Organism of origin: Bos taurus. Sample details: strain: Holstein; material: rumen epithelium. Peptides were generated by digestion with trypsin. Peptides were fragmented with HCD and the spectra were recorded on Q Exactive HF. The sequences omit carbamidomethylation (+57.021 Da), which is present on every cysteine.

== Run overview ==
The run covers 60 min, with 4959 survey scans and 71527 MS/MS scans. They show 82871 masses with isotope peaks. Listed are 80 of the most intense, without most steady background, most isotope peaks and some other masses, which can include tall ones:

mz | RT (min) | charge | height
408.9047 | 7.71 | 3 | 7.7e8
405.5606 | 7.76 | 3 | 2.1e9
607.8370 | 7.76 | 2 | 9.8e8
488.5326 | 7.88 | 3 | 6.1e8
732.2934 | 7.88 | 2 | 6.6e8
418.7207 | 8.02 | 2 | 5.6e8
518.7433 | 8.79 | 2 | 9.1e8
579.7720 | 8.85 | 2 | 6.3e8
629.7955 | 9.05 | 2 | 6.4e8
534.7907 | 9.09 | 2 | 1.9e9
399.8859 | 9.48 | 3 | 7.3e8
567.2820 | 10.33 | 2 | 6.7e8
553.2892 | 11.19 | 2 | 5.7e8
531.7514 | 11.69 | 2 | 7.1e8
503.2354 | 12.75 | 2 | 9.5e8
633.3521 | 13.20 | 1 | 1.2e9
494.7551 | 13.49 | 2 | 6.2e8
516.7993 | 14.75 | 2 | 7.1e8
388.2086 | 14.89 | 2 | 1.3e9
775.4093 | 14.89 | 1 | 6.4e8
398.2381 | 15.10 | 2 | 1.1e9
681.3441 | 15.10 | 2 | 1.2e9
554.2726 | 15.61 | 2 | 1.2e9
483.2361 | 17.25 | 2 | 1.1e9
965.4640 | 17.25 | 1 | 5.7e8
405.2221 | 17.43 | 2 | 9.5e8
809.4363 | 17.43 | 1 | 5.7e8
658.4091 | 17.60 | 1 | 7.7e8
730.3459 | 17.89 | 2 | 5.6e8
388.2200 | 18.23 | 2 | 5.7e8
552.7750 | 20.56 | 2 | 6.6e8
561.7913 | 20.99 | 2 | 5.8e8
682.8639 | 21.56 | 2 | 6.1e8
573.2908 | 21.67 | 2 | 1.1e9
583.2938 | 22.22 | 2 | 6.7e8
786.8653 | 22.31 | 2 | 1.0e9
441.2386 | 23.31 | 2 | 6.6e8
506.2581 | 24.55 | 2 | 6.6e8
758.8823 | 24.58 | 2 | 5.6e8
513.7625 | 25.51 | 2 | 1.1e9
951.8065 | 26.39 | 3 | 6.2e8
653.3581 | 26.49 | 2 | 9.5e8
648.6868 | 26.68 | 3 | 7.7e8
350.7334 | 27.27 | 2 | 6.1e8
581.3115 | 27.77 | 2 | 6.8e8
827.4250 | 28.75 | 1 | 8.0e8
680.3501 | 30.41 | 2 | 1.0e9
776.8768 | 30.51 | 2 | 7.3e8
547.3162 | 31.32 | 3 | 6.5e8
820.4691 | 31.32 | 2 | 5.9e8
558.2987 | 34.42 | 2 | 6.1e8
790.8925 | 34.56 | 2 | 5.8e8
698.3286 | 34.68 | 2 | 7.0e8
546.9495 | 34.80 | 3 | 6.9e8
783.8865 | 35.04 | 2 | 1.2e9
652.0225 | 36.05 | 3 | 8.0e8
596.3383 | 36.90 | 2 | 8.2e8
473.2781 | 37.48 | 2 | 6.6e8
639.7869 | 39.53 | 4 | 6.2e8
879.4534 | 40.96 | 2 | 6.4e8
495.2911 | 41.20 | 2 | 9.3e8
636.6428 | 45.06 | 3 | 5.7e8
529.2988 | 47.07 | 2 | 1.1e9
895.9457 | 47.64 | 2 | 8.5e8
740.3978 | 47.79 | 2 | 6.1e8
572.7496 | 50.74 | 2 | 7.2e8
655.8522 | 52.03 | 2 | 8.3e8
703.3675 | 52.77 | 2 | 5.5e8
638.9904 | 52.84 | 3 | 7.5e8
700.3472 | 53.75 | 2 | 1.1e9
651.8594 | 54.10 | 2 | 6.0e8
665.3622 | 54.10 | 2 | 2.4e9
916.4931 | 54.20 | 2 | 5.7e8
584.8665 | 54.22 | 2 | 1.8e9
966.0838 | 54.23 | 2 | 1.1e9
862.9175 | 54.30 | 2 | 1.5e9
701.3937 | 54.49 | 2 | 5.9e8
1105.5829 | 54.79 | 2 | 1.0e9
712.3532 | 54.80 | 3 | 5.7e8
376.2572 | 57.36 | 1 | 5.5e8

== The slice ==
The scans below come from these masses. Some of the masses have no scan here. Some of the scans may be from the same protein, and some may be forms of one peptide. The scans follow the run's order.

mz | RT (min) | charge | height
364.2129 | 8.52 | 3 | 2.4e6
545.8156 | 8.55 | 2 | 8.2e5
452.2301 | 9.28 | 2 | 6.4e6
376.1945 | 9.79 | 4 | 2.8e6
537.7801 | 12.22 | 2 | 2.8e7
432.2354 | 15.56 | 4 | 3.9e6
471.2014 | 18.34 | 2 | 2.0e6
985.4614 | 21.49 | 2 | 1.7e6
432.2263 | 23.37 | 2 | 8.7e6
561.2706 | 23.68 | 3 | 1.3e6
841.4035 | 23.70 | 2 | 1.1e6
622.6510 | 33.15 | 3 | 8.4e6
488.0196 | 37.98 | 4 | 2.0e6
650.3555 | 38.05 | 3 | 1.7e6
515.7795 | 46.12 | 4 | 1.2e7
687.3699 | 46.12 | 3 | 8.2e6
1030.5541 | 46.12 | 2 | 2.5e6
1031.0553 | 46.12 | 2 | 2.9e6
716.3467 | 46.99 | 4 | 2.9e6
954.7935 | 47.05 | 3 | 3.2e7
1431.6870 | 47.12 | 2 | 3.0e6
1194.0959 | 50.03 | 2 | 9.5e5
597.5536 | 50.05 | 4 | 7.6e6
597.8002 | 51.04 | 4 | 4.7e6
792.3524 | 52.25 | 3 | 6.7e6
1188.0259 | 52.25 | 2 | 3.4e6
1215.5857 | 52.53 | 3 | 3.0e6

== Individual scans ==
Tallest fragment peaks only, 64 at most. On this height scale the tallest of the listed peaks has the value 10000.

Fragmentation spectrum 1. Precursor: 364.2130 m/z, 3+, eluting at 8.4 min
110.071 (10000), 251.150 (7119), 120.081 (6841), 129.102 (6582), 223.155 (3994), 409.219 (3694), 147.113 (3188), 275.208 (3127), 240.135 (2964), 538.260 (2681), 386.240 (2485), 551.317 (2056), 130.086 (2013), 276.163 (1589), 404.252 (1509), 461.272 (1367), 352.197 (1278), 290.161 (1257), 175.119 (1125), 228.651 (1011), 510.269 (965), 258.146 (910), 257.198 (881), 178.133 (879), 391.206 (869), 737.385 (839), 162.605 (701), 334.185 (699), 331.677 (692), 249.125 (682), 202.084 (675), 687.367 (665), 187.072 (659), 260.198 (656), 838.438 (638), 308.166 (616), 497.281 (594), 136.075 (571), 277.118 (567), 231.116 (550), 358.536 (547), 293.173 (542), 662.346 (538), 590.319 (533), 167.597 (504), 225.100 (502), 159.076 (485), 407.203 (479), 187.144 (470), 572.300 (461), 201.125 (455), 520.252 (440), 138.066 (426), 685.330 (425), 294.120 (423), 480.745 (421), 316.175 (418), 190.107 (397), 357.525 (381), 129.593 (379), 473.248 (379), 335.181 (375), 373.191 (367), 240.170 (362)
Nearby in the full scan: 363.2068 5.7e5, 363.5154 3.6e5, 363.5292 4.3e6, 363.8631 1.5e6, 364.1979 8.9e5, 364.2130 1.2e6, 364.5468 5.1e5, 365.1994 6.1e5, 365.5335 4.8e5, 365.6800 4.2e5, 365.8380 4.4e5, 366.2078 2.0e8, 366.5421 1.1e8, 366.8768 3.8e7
Peptide matches:
1. KKFPESNLK	confident
Fragment matches:
imm F	120.081
b2²⁺	129.102
y1-NH3	130.086
y1	147.113
b2-NH3	240.170
b2	257.198
y2	260.198
y6-H2O²⁺	335.181
precursor-NH3³⁺	358.536
y4	461.272
y5-H2O	572.300
y5	590.319
y6	687.367
Looks chimeric with: HLTGEFEKK (3+), giving b2 251.150, y2 275.208, b3 352.197, y3 404.252, b4 409.219, b5 538.260, y4 551.317, b6 685.330, y6 737.385

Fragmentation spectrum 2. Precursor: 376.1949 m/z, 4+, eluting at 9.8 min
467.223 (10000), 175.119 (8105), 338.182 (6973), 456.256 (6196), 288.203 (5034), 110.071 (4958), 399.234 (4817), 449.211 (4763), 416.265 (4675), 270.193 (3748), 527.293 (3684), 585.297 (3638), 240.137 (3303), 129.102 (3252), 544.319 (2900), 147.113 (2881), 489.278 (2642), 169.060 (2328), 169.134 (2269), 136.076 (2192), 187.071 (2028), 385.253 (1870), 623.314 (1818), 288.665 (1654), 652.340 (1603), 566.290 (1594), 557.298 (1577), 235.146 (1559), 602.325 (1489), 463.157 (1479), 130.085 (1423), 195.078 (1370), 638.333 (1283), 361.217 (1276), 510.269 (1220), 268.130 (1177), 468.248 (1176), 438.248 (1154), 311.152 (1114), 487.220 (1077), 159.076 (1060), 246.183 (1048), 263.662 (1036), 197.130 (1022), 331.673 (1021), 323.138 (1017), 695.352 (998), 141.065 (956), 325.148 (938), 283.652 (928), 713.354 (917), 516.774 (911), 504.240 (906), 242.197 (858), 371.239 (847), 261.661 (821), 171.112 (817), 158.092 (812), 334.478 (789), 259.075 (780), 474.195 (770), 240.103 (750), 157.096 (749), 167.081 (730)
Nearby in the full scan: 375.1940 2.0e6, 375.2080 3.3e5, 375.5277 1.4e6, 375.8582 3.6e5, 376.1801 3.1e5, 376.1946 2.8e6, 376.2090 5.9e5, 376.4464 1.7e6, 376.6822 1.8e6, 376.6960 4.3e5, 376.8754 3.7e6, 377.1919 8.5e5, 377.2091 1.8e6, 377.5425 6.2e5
Peptide matches:
1. PVADSPHCHAALVK	possible
Fragment matches:
imm H	110.071
y1-H2O	129.102
y1-NH3	130.085
y1	147.113
a2	169.134
b2	197.130
y2	246.183
b9³⁺	334.478
y8²⁺	468.248
y9²⁺	516.774

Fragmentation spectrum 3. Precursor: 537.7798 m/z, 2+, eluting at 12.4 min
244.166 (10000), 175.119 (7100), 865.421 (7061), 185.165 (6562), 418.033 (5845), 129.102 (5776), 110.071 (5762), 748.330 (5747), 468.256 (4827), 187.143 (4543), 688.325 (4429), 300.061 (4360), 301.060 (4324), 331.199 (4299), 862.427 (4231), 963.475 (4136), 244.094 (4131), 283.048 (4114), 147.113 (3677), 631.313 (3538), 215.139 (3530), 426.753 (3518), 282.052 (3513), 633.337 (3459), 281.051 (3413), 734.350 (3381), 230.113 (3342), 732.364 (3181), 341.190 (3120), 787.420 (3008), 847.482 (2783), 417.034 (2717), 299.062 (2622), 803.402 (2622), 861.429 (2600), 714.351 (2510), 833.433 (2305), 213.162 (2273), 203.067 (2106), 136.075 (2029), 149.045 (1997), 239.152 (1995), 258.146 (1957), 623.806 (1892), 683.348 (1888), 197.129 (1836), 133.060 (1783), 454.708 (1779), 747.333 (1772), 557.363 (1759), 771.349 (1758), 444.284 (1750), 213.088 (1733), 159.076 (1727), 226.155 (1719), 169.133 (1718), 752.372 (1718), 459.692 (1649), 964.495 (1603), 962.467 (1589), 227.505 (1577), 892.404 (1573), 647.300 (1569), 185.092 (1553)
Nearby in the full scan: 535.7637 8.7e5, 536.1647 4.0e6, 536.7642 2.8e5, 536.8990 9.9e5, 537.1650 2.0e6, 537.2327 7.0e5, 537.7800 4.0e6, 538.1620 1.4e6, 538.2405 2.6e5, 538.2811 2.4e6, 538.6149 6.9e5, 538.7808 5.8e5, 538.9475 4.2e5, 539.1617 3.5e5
Peptide matches: not identified
Several fragments fit a peptide of similar m/z: VRPDYTAQNLDHGK (3+), giving y1 147.113, y3 341.190, b4 468.256, y6 683.348, b6 732.364, b7 803.402

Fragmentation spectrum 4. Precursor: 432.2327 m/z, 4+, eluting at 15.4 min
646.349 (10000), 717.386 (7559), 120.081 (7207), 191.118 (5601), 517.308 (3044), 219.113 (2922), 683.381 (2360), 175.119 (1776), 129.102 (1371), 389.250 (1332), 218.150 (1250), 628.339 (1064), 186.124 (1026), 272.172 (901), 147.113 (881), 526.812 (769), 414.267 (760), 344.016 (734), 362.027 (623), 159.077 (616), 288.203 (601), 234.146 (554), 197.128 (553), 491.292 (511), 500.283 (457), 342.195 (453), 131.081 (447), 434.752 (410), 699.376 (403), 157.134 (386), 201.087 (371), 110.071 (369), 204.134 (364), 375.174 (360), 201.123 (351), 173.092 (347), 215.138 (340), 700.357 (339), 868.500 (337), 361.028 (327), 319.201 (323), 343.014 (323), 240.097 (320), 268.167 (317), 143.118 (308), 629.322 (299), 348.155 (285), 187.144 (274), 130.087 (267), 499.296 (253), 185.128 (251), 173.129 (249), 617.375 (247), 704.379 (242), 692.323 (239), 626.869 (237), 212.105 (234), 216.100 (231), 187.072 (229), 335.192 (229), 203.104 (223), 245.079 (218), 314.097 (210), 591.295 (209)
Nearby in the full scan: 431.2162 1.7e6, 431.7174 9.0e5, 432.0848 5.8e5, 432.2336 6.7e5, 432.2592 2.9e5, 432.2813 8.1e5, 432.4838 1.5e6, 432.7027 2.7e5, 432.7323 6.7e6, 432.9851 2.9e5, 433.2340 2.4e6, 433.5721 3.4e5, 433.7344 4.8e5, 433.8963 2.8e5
Peptide matches:
1. ASADESLALGKPGKEPR	probable
Fragment matches:
a2	131.081
b2	159.077
y1	175.119
b3-H2O	212.105
y2	272.172
y6²⁺	342.195
y8²⁺	434.752
y9²⁺	491.292
y10²⁺	526.812
y12²⁺	626.869
y6	683.381
y8	868.500
Looks chimeric with: FAEQTLR (2+), giving b2 219.113, y2 288.203, b3 348.155, y3 389.250, y4 517.308, y5 646.349, y6 717.386

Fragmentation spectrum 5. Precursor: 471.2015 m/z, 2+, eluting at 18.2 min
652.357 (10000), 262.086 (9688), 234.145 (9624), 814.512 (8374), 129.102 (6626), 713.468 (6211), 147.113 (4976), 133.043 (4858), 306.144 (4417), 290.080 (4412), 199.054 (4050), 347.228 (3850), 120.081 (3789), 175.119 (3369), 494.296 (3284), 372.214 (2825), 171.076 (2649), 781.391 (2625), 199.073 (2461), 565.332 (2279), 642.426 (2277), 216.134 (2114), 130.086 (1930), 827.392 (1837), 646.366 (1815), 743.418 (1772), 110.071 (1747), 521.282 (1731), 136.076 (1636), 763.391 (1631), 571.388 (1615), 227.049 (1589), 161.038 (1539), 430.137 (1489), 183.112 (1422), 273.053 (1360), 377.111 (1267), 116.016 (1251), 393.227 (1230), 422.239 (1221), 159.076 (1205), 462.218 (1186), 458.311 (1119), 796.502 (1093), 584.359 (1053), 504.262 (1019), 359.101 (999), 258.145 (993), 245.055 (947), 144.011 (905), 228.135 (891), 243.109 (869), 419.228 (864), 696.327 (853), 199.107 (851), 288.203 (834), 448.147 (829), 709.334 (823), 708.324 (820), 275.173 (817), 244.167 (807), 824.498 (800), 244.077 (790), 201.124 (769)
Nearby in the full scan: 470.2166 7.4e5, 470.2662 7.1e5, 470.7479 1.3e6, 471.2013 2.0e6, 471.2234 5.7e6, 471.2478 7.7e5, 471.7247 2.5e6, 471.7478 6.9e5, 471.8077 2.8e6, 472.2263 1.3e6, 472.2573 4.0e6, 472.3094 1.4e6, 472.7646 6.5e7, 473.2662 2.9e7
Peptide matches:
1. CEMQAFR	probable
Fragment matches:
imm F	120.081
a1	133.043
y1	175.119
a2	262.086
b2	290.080
y3	393.227
y4-NH3	504.262
y4	521.282

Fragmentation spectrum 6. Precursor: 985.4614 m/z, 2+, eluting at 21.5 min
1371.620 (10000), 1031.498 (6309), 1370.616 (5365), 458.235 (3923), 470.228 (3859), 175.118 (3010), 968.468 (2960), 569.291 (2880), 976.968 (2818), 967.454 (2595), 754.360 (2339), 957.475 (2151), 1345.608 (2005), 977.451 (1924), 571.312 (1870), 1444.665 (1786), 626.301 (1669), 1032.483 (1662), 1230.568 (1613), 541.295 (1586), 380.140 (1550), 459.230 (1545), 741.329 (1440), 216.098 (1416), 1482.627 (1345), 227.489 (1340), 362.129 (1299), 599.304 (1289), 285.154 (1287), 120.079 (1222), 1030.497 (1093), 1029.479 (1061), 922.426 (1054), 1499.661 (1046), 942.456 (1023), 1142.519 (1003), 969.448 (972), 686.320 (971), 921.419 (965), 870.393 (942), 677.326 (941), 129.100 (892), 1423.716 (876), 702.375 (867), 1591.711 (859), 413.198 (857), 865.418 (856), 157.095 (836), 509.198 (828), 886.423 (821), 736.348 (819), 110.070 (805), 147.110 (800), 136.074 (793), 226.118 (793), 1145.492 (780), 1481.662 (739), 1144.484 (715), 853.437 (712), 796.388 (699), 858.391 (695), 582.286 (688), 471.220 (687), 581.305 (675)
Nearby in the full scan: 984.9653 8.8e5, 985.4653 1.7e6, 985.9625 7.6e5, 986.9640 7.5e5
Peptide matches:
1. VGVSQQPEDSQQDLPGER with an M+1 precursor	possible
2. VGVSQQPEDSQ[Deamidated]QDLPGER	unlikely
3. VGVSQQPEDSQQ[Deamidated]DLPGER	unlikely
Fragment matches, assuming the first:
a2	129.100
b2	157.095
y1	175.118
y4	458.235
y5	571.312
b6-H2O	581.305
b6-NH3	582.286
b6	599.304
y13-NH3²⁺	741.329
y7-H2O	796.388
b9-H2O	922.426
y8	942.456
y9	1029.479
y12	1370.616
y12+i	1371.620
y13-NH3	1481.662
b15-NH3	1591.711

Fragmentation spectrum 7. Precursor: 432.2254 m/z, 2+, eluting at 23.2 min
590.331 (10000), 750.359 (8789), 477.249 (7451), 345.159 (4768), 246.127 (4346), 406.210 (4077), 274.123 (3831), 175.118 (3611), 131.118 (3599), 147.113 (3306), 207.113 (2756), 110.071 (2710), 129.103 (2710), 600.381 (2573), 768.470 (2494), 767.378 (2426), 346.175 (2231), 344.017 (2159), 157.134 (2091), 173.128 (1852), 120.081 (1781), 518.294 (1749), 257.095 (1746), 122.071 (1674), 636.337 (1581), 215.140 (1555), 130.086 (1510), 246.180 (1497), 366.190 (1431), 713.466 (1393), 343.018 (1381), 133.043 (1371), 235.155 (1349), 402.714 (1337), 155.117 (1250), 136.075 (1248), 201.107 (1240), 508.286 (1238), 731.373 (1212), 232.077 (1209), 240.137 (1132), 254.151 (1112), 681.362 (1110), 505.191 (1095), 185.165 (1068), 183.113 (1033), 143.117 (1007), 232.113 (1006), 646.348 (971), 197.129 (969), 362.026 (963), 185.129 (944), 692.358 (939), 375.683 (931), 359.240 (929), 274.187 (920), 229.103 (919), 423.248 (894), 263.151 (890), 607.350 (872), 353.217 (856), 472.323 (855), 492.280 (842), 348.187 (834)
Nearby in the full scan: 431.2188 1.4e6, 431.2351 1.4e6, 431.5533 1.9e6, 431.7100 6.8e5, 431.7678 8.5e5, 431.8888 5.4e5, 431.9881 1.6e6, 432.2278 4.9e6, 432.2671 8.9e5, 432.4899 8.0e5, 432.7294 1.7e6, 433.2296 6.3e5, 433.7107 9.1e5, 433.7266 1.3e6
Peptide matches:
1. LCLACVK	confident
Fragment matches:
y1-H2O	129.103
y1-NH3	130.086
imm C(cam)	133.043
y1	147.113
a2	246.127
y2	246.180
b2	274.123
CLA internal	345.159
y6²⁺	375.683
y3	406.210
y4	477.249
CLAC internal	505.191
y5	590.331
y6	750.359

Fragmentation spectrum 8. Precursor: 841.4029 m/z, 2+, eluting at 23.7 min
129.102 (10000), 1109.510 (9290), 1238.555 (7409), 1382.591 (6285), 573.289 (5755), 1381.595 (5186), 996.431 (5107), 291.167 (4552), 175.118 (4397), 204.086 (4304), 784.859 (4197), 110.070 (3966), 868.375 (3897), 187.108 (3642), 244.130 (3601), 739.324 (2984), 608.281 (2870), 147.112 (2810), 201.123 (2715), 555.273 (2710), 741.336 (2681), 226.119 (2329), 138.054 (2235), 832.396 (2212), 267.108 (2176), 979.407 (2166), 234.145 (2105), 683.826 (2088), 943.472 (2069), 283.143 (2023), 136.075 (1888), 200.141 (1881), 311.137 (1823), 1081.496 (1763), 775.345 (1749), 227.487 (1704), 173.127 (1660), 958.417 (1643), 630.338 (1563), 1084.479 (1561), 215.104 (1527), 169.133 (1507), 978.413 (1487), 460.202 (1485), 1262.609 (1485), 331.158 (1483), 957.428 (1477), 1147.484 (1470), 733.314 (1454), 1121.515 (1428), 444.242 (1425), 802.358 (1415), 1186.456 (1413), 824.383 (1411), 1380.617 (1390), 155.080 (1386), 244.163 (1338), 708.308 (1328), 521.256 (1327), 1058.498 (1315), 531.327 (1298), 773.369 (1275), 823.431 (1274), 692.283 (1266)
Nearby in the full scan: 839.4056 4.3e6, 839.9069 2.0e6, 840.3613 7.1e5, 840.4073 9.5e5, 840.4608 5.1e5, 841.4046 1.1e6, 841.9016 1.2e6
Peptide matches:
1. ISDKELQEMSTEGSK	confident
Fragment matches:
y1-H2O	129.102
y1	147.112
a2	173.127
b2	201.123
y2	234.145
DK internal	244.130
y3	291.167
SDK internal	331.158
b4	444.242
SDKE internal	460.202
y5	521.256
b5-H2O	555.273
b5	573.289
y6	608.281
y12²⁺	683.826
y7	739.324
y13²⁺	741.336
y14²⁺	784.859
precursor-H2O²⁺	832.396
y8	868.375
b8	943.472
y9-H2O	978.413
y9-NH3	979.407
y9	996.431
y10	1109.510
y11	1238.555
b11	1262.609

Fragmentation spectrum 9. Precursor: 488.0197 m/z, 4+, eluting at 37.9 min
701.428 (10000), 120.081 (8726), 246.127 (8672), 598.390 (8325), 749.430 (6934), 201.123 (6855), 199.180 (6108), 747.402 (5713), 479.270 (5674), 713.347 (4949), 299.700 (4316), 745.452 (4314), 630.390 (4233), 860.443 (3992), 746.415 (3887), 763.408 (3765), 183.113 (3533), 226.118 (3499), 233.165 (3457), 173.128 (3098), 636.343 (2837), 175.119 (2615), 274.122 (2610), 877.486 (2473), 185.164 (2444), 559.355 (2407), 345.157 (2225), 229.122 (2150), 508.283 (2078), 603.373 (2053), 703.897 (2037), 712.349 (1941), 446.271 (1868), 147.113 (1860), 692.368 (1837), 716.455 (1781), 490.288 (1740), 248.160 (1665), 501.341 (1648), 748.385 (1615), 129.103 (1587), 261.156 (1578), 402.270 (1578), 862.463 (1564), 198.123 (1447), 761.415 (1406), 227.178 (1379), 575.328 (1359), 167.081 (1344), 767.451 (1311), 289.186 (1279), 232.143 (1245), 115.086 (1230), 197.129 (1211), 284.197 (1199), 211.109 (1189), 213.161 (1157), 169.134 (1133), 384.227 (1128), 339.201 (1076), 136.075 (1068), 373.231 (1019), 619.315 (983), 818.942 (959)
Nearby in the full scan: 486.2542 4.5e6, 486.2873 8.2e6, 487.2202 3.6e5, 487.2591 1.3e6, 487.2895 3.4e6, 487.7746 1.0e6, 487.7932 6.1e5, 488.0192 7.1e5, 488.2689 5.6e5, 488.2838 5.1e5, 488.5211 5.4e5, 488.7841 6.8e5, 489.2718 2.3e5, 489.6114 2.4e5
Peptide matches:
1. LSLNN[Deamidated]GSITHLVVRPDGR	probable
Fragment matches:
a2	173.128
y1	175.119
b2-H2O	183.113
b2	201.123
y2	232.143
y10²⁺	575.328
y13²⁺	703.897
y14²⁺	761.415

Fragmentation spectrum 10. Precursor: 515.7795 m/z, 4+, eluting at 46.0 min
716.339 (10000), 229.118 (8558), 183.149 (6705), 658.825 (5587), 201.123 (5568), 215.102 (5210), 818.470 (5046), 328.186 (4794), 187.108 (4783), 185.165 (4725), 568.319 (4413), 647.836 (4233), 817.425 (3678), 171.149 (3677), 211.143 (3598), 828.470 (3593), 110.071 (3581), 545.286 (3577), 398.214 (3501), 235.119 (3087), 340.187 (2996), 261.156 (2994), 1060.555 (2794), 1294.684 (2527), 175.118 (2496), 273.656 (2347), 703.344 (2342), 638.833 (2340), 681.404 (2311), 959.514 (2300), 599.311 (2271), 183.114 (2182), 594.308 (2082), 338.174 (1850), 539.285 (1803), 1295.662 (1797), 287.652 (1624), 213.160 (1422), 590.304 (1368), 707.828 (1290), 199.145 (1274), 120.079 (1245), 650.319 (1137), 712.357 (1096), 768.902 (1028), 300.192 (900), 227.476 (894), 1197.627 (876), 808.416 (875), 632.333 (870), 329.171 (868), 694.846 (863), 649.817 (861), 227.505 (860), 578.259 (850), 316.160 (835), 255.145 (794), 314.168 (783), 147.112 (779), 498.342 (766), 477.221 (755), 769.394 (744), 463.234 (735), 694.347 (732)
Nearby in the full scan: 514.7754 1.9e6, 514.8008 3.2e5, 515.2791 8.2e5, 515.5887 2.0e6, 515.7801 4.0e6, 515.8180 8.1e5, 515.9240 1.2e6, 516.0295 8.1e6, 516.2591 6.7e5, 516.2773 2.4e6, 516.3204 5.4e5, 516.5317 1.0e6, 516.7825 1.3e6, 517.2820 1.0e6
Peptide matches:
1. IDVVPIEPHTMFLGIHGGK	confident
Fragment matches:
imm H	110.071
imm F	120.079
y1	147.112
VV-CO internal	171.149
PI-CO internal	183.149
y2-NH3	187.108
VV internal	199.145
a2	201.123
PI internal	211.143
DV internal	215.102
b2	229.118
PH internal	235.119
y3	261.156
a3	300.192
DVV internal	314.168
b3	328.186
PIE internal	340.187
y4	398.214
y15³⁺	545.286
y6	568.319
y11-H2O²⁺	590.304
y11²⁺	599.311
y12-H2O²⁺	638.833
y12²⁺	647.836
y7	681.404
y13-H2O²⁺	703.344
y13²⁺	712.357
y14²⁺	768.902
y15-H2O²⁺	808.416
y15²⁺	817.425
y8	828.470
y9	959.514
y10	1060.555
y11	1197.627
y12	1294.684

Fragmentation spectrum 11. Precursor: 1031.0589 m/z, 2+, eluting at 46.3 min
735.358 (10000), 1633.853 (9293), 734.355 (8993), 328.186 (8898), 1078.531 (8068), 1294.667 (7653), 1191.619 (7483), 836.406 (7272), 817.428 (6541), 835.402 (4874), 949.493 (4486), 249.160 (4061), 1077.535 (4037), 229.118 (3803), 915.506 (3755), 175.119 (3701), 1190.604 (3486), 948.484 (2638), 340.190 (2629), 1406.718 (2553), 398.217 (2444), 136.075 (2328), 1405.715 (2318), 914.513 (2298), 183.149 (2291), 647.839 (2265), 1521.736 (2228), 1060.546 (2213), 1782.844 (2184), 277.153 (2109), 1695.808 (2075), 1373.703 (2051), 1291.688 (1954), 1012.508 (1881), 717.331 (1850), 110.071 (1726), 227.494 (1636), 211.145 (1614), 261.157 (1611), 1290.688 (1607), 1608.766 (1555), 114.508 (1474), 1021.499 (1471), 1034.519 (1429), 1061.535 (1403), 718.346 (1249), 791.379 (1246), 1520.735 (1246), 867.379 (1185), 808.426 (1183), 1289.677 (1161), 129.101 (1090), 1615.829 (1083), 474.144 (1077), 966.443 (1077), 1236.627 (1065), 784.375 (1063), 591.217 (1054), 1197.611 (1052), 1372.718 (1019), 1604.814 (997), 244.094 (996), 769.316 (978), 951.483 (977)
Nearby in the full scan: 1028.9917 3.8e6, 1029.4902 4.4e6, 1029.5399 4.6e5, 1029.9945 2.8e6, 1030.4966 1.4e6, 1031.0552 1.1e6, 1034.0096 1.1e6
Peptide matches:
1. IDVVPIEPHTMFLGIHGGK with an M+1 precursor	probable
Fragment matches:
imm H	110.071
y1-H2O	129.101
b2	229.118
y3	261.157
b3	328.186
y4	398.217
y12²⁺	647.839
y15-H2O²⁺	808.426
y15²⁺	817.428
b18-H2O²⁺	948.484
y10	1060.546
y11	1197.611
y12	1294.667
y13-H2O	1405.715
y13-H2O+i	1406.718
y15-H2O	1615.829
y15	1633.853

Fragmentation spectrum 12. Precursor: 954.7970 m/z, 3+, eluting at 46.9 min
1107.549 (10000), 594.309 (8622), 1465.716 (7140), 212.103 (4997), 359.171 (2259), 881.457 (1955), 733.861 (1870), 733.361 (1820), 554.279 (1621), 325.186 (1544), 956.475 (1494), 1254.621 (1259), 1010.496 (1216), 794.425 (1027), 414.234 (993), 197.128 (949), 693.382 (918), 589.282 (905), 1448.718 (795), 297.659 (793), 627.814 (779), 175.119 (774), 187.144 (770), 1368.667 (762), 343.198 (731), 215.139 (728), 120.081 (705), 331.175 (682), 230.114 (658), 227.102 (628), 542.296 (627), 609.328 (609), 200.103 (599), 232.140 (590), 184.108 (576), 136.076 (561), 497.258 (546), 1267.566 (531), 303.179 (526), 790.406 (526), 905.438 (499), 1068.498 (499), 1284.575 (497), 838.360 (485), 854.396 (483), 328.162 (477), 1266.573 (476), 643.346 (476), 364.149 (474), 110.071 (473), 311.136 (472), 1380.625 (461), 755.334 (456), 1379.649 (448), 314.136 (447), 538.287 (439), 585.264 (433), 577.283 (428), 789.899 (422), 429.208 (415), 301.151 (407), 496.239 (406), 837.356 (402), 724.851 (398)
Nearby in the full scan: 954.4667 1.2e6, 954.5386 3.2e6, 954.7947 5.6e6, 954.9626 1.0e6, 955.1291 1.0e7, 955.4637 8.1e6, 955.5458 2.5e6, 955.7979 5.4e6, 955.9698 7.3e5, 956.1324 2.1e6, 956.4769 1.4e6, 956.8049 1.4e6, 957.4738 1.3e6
Peptide matches:
1. LTQAQTFDYSEIPNFPESTVPGHAGR	confident
Fragment matches:
imm H	110.071
imm F	120.081
imm Y	136.076
y1	175.119
PN-CO internal	184.108
a2	187.144
b2-H2O	197.128
QA internal	200.103
PN internal	212.103
b2	215.139
PE internal	227.102
TQ internal	230.114
y2	232.140
y6²⁺	297.659
TQA internal	301.151
y3	303.179
PES internal	314.136
b3-H2O	325.186
QAQ internal	328.162
b3	343.198
PNF internal	359.171
TFD internal	364.149
b4	414.234
TQAQ internal	429.208
y5	497.258
b5	542.296
y11²⁺	554.279
y6-NH3	577.283
PNFPE internal	585.264
y6	594.309
y12²⁺	627.814
b6	643.346
y7	693.382
y14-NH3²⁺	724.851
y14²⁺	733.361
y14²⁺+i	733.861
y15²⁺	789.899
b7	790.406
y8	794.425
y9	881.457
b8	905.438
y10	1010.496
b9	1068.498
y11	1107.549
y12	1254.621
b11-H2O	1266.573
b11	1284.575
y13	1368.667
b12-H2O	1379.649
b12-NH3	1380.625
y14	1465.716

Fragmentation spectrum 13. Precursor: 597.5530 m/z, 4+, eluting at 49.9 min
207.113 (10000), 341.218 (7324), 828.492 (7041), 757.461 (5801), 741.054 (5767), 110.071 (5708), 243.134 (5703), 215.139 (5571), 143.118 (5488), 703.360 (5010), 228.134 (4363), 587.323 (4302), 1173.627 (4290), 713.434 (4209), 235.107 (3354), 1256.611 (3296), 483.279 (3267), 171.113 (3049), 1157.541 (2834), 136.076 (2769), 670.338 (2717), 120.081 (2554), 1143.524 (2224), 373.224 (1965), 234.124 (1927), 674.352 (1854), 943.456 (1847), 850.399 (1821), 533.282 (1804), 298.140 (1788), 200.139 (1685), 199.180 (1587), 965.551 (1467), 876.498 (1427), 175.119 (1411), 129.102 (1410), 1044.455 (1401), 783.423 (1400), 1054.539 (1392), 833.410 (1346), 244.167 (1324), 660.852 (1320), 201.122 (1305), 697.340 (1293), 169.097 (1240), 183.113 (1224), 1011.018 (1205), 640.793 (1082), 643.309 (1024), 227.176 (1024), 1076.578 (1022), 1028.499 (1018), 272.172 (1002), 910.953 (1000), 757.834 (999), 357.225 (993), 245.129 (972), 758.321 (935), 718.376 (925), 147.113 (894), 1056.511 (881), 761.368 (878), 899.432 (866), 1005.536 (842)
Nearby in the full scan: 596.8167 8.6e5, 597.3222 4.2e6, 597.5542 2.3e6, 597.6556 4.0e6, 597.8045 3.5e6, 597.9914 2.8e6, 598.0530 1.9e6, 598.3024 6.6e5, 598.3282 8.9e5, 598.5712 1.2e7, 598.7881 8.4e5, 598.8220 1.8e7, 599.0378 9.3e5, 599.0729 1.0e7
Peptide matches:
1. SFLLNLGKDDNNLCLHFNPR	probable
Fragment matches:
imm H	110.071
imm F	120.081
y1	175.119
a2	207.113
b2	235.107
y2	272.172
LLN internal	341.218
y4	533.282
y5	670.338
y18³⁺	718.376
y12²⁺	757.834
y6	783.423
y14²⁺	850.399
y7	943.456

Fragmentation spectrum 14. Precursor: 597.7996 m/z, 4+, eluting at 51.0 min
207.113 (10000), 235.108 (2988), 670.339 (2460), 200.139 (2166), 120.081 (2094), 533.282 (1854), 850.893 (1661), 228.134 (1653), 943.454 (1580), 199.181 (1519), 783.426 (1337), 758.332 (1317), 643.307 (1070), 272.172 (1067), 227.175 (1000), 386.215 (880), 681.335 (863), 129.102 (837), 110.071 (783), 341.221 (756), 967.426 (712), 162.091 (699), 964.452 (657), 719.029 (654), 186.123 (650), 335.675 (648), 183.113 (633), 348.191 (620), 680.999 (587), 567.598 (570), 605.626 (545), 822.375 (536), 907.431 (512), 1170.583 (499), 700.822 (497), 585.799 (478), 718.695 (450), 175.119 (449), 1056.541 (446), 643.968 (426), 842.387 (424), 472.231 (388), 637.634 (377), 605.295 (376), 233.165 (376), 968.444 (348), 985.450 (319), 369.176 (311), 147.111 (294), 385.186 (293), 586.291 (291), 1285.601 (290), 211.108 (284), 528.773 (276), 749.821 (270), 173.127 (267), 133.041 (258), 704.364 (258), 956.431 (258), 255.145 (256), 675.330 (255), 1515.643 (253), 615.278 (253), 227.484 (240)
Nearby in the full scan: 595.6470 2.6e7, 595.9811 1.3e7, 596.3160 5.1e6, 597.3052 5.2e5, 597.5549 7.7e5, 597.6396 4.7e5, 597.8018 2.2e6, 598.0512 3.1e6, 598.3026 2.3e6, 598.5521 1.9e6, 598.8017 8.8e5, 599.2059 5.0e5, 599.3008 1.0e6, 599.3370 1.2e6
Against scan 13, the neutral mass is about 0.99 Da heavier. Recurring here: scan 13's b2, y1, y2, y4, y5, y6 and y7. Moved by the same mass, divided by the ion's charge: scan 13's y12²⁺ to 758.332, y14²⁺ to 850.893, y18³⁺ to 718.695.
Peptide matches:
1. SFLLNLGKDDN[Deamidated]NLCLHFNPR	probable
2. SFLLNLGKDDNN[Deamidated]LCLHFNPR	unlikely
Fragment matches, assuming the first:
imm H	110.071
imm F	120.081
y1	175.119
GK internal	186.123
LL-CO internal	199.181
LN-CO internal	200.139
a2	207.113
LL internal	227.175
LN internal	228.134
b2	235.108
y2-NH3	255.145
y2	272.172
y5²⁺	335.675
b3	348.191
y3	386.215
y7²⁺	472.231
y8²⁺	528.773
y4	533.282
y14³⁺	567.598
y9²⁺	585.799
y15³⁺	605.295
y15³⁺+i	605.626
y10²⁺	643.307
y5	670.339
y17³⁺	680.999
y17³⁺+i	681.335
y11²⁺	700.822
y18³⁺	718.695
y18³⁺+i	719.029
y12-NH3²⁺	749.821
y12²⁺	758.332
y6	783.426
y13²⁺	822.375
y14-NH3²⁺	842.387
y14²⁺	850.893
y15²⁺	907.431
y7	943.454
y16²⁺	964.452
y8	1056.541
y9	1170.583
y10	1285.601
y12	1515.643

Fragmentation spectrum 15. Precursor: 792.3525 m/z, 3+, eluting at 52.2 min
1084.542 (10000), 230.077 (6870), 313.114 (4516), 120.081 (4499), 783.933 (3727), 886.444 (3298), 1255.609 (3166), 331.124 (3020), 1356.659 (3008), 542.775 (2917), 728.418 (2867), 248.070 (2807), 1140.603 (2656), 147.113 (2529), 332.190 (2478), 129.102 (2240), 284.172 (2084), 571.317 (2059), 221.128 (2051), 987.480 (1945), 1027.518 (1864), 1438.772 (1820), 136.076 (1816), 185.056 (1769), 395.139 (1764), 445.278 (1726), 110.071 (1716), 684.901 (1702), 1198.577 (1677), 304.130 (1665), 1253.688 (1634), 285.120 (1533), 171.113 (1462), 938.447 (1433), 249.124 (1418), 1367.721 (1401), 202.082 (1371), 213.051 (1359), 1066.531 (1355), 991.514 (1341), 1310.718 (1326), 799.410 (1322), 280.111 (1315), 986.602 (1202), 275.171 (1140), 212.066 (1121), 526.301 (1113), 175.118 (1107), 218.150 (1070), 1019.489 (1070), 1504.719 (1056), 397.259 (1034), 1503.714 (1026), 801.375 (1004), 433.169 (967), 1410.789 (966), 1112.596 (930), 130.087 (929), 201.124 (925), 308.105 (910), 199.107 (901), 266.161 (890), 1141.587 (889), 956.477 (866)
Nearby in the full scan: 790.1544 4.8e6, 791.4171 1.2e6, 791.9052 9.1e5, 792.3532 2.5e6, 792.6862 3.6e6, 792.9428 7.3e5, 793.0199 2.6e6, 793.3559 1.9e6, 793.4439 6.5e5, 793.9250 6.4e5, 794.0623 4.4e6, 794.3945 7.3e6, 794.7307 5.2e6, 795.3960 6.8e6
Peptide matches:
1. DNTFSCFFTGNPTSCLELHK	confident
Fragment matches:
imm H	110.071
imm F	120.081
y1-H2O	129.102
y1-NH3	130.087
y1	147.113
PT-CO internal	171.113
PT internal	199.107
a2	202.082
b2-H2O	212.066
b2-NH3	213.051
TF-CO internal	221.128
b2	230.077
SC internal	248.070
TF internal	249.124
y2-H2O	266.161
CF-CO internal	280.111
y2	284.172
CF internal	308.105
b3-H2O	313.114
b3	331.124
FSC internal	395.139
y3	397.259
y4	526.301
y9²⁺	542.775
y6	799.410
y7	886.444
y8	987.480
y9-H2O	1066.531
y9	1084.542
y10	1198.577
y11	1255.609
y12	1356.659
y13	1503.714
y13+i	1504.719

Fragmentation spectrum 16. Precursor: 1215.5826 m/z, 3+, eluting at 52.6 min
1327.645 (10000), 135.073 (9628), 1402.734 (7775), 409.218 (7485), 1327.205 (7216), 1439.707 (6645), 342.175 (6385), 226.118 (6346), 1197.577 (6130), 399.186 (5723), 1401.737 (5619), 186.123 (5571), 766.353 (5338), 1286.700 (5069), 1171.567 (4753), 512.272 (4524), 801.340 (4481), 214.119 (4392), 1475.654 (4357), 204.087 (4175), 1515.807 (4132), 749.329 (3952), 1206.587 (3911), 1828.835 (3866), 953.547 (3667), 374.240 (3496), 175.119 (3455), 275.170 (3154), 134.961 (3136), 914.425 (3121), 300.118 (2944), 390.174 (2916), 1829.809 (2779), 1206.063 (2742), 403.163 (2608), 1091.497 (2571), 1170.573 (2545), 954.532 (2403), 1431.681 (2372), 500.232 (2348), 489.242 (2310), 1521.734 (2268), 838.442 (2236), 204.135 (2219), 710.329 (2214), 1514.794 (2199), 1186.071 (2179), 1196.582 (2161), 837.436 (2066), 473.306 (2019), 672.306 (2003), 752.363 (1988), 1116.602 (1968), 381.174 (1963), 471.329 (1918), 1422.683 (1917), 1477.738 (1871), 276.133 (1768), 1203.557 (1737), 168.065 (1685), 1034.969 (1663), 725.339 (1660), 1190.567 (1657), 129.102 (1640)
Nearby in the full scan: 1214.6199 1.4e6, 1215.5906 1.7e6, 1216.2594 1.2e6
Peptide matches:
1. NVQFNYPQPSVTDVTQN[Deamidated]SFHNYFGGSEIVVAGK	possible
2. NVQFNYPQPSVTDVTQ[Deamidated]NSFHNYFGGSEIVVAGK	unlikely
3. NVQFNYPQPSVTDVTQNSFHN[Deamidated]YFGGSEIVVAGK	unlikely
Fragment matches, assuming the first:
y1-H2O	129.102
a2	186.123
y2	204.135
b2	214.119
y3	275.170
b3	342.175
y4	374.240
QFN internal	390.174
y5	473.306
b4	489.242
PSVTD internal	500.232
b6-NH3	749.329
b6	766.353
y22²⁺	1186.071
y25²⁺	1327.645
y27-NH3²⁺	1431.681
y14	1477.738
y28²⁺	1521.734

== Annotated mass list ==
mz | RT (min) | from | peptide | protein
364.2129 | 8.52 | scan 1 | KKFPESNLK | FGFBP1
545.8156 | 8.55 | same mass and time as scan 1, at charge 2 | KKFPESNLK | FGFBP1
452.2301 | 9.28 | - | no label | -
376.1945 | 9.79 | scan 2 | PVADSPHCHAALVK (only a guess) | CBS, if the peptide is right
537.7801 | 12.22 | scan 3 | no label | -
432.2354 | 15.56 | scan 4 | ASADESLALGKPGKEPR | FGFBP1
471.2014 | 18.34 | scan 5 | CEMQAFR | IL1RN
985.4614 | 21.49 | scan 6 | VGVSQQPEDSQQDLPGER with an M+1 precursor (only a guess) | PLXNB2, if the peptide is right
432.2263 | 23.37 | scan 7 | LCLACVK | IL1RN
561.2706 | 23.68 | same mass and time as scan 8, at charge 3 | ISDKELQEMSTEGSK | CLU
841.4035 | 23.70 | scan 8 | ISDKELQEMSTEGSK | CLU
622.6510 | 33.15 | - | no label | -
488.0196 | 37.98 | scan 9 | LSLNN[Deamidated]GSITHLVVRPDGR | PGAM5
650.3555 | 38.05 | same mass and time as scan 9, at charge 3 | LSLNN[Deamidated]GSITHLVVRPDGR | PGAM5
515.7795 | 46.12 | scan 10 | IDVVPIEPHTMFLGIHGGK | IL1RN
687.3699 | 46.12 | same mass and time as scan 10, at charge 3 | IDVVPIEPHTMFLGIHGGK | IL1RN
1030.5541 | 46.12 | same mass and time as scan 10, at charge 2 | IDVVPIEPHTMFLGIHGGK | IL1RN
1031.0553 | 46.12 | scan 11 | IDVVPIEPHTMFLGIHGGK with an M+1 precursor | IL1RN
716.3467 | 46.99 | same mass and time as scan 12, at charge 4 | LTQAQTFDYSEIPNFPESTVPGHAGR | PNP
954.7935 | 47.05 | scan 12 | LTQAQTFDYSEIPNFPESTVPGHAGR | PNP
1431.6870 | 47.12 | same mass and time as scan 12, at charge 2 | LTQAQTFDYSEIPNFPESTVPGHAGR | PNP
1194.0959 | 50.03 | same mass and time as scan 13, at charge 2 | SFLLNLGKDDNNLCLHFNPR | LGALS1
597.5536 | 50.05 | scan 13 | SFLLNLGKDDNNLCLHFNPR | LGALS1
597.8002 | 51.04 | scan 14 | SFLLNLGKDDN[Deamidated]NLCLHFNPR (site uncertain) | LGALS1
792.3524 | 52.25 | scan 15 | DNTFSCFFTGNPTSCLELHK | FGFBP1
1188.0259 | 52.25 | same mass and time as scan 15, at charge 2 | DNTFSCFFTGNPTSCLELHK | FGFBP1
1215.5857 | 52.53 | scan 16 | NVQFNYPQPSVTDVTQN[Deamidated]SFHNYFGGSEIVVAGK (site uncertain) | ITIH2

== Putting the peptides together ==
- Scans 1, 4 and 15: 3 peptides of Fibroblast growth factor-binding protein 1 (FGFBP1, Q9MZ06). These scans cover residues 35-51, 92-111 and 144-152 of its 234 residues.
- Scans 5, 7, 10 and 11: 3 peptides of Interleukin-1 receptor antagonist protein (IL1RN, O77482). These scans cover residues 31-37 and 69-94 of its 174 residues.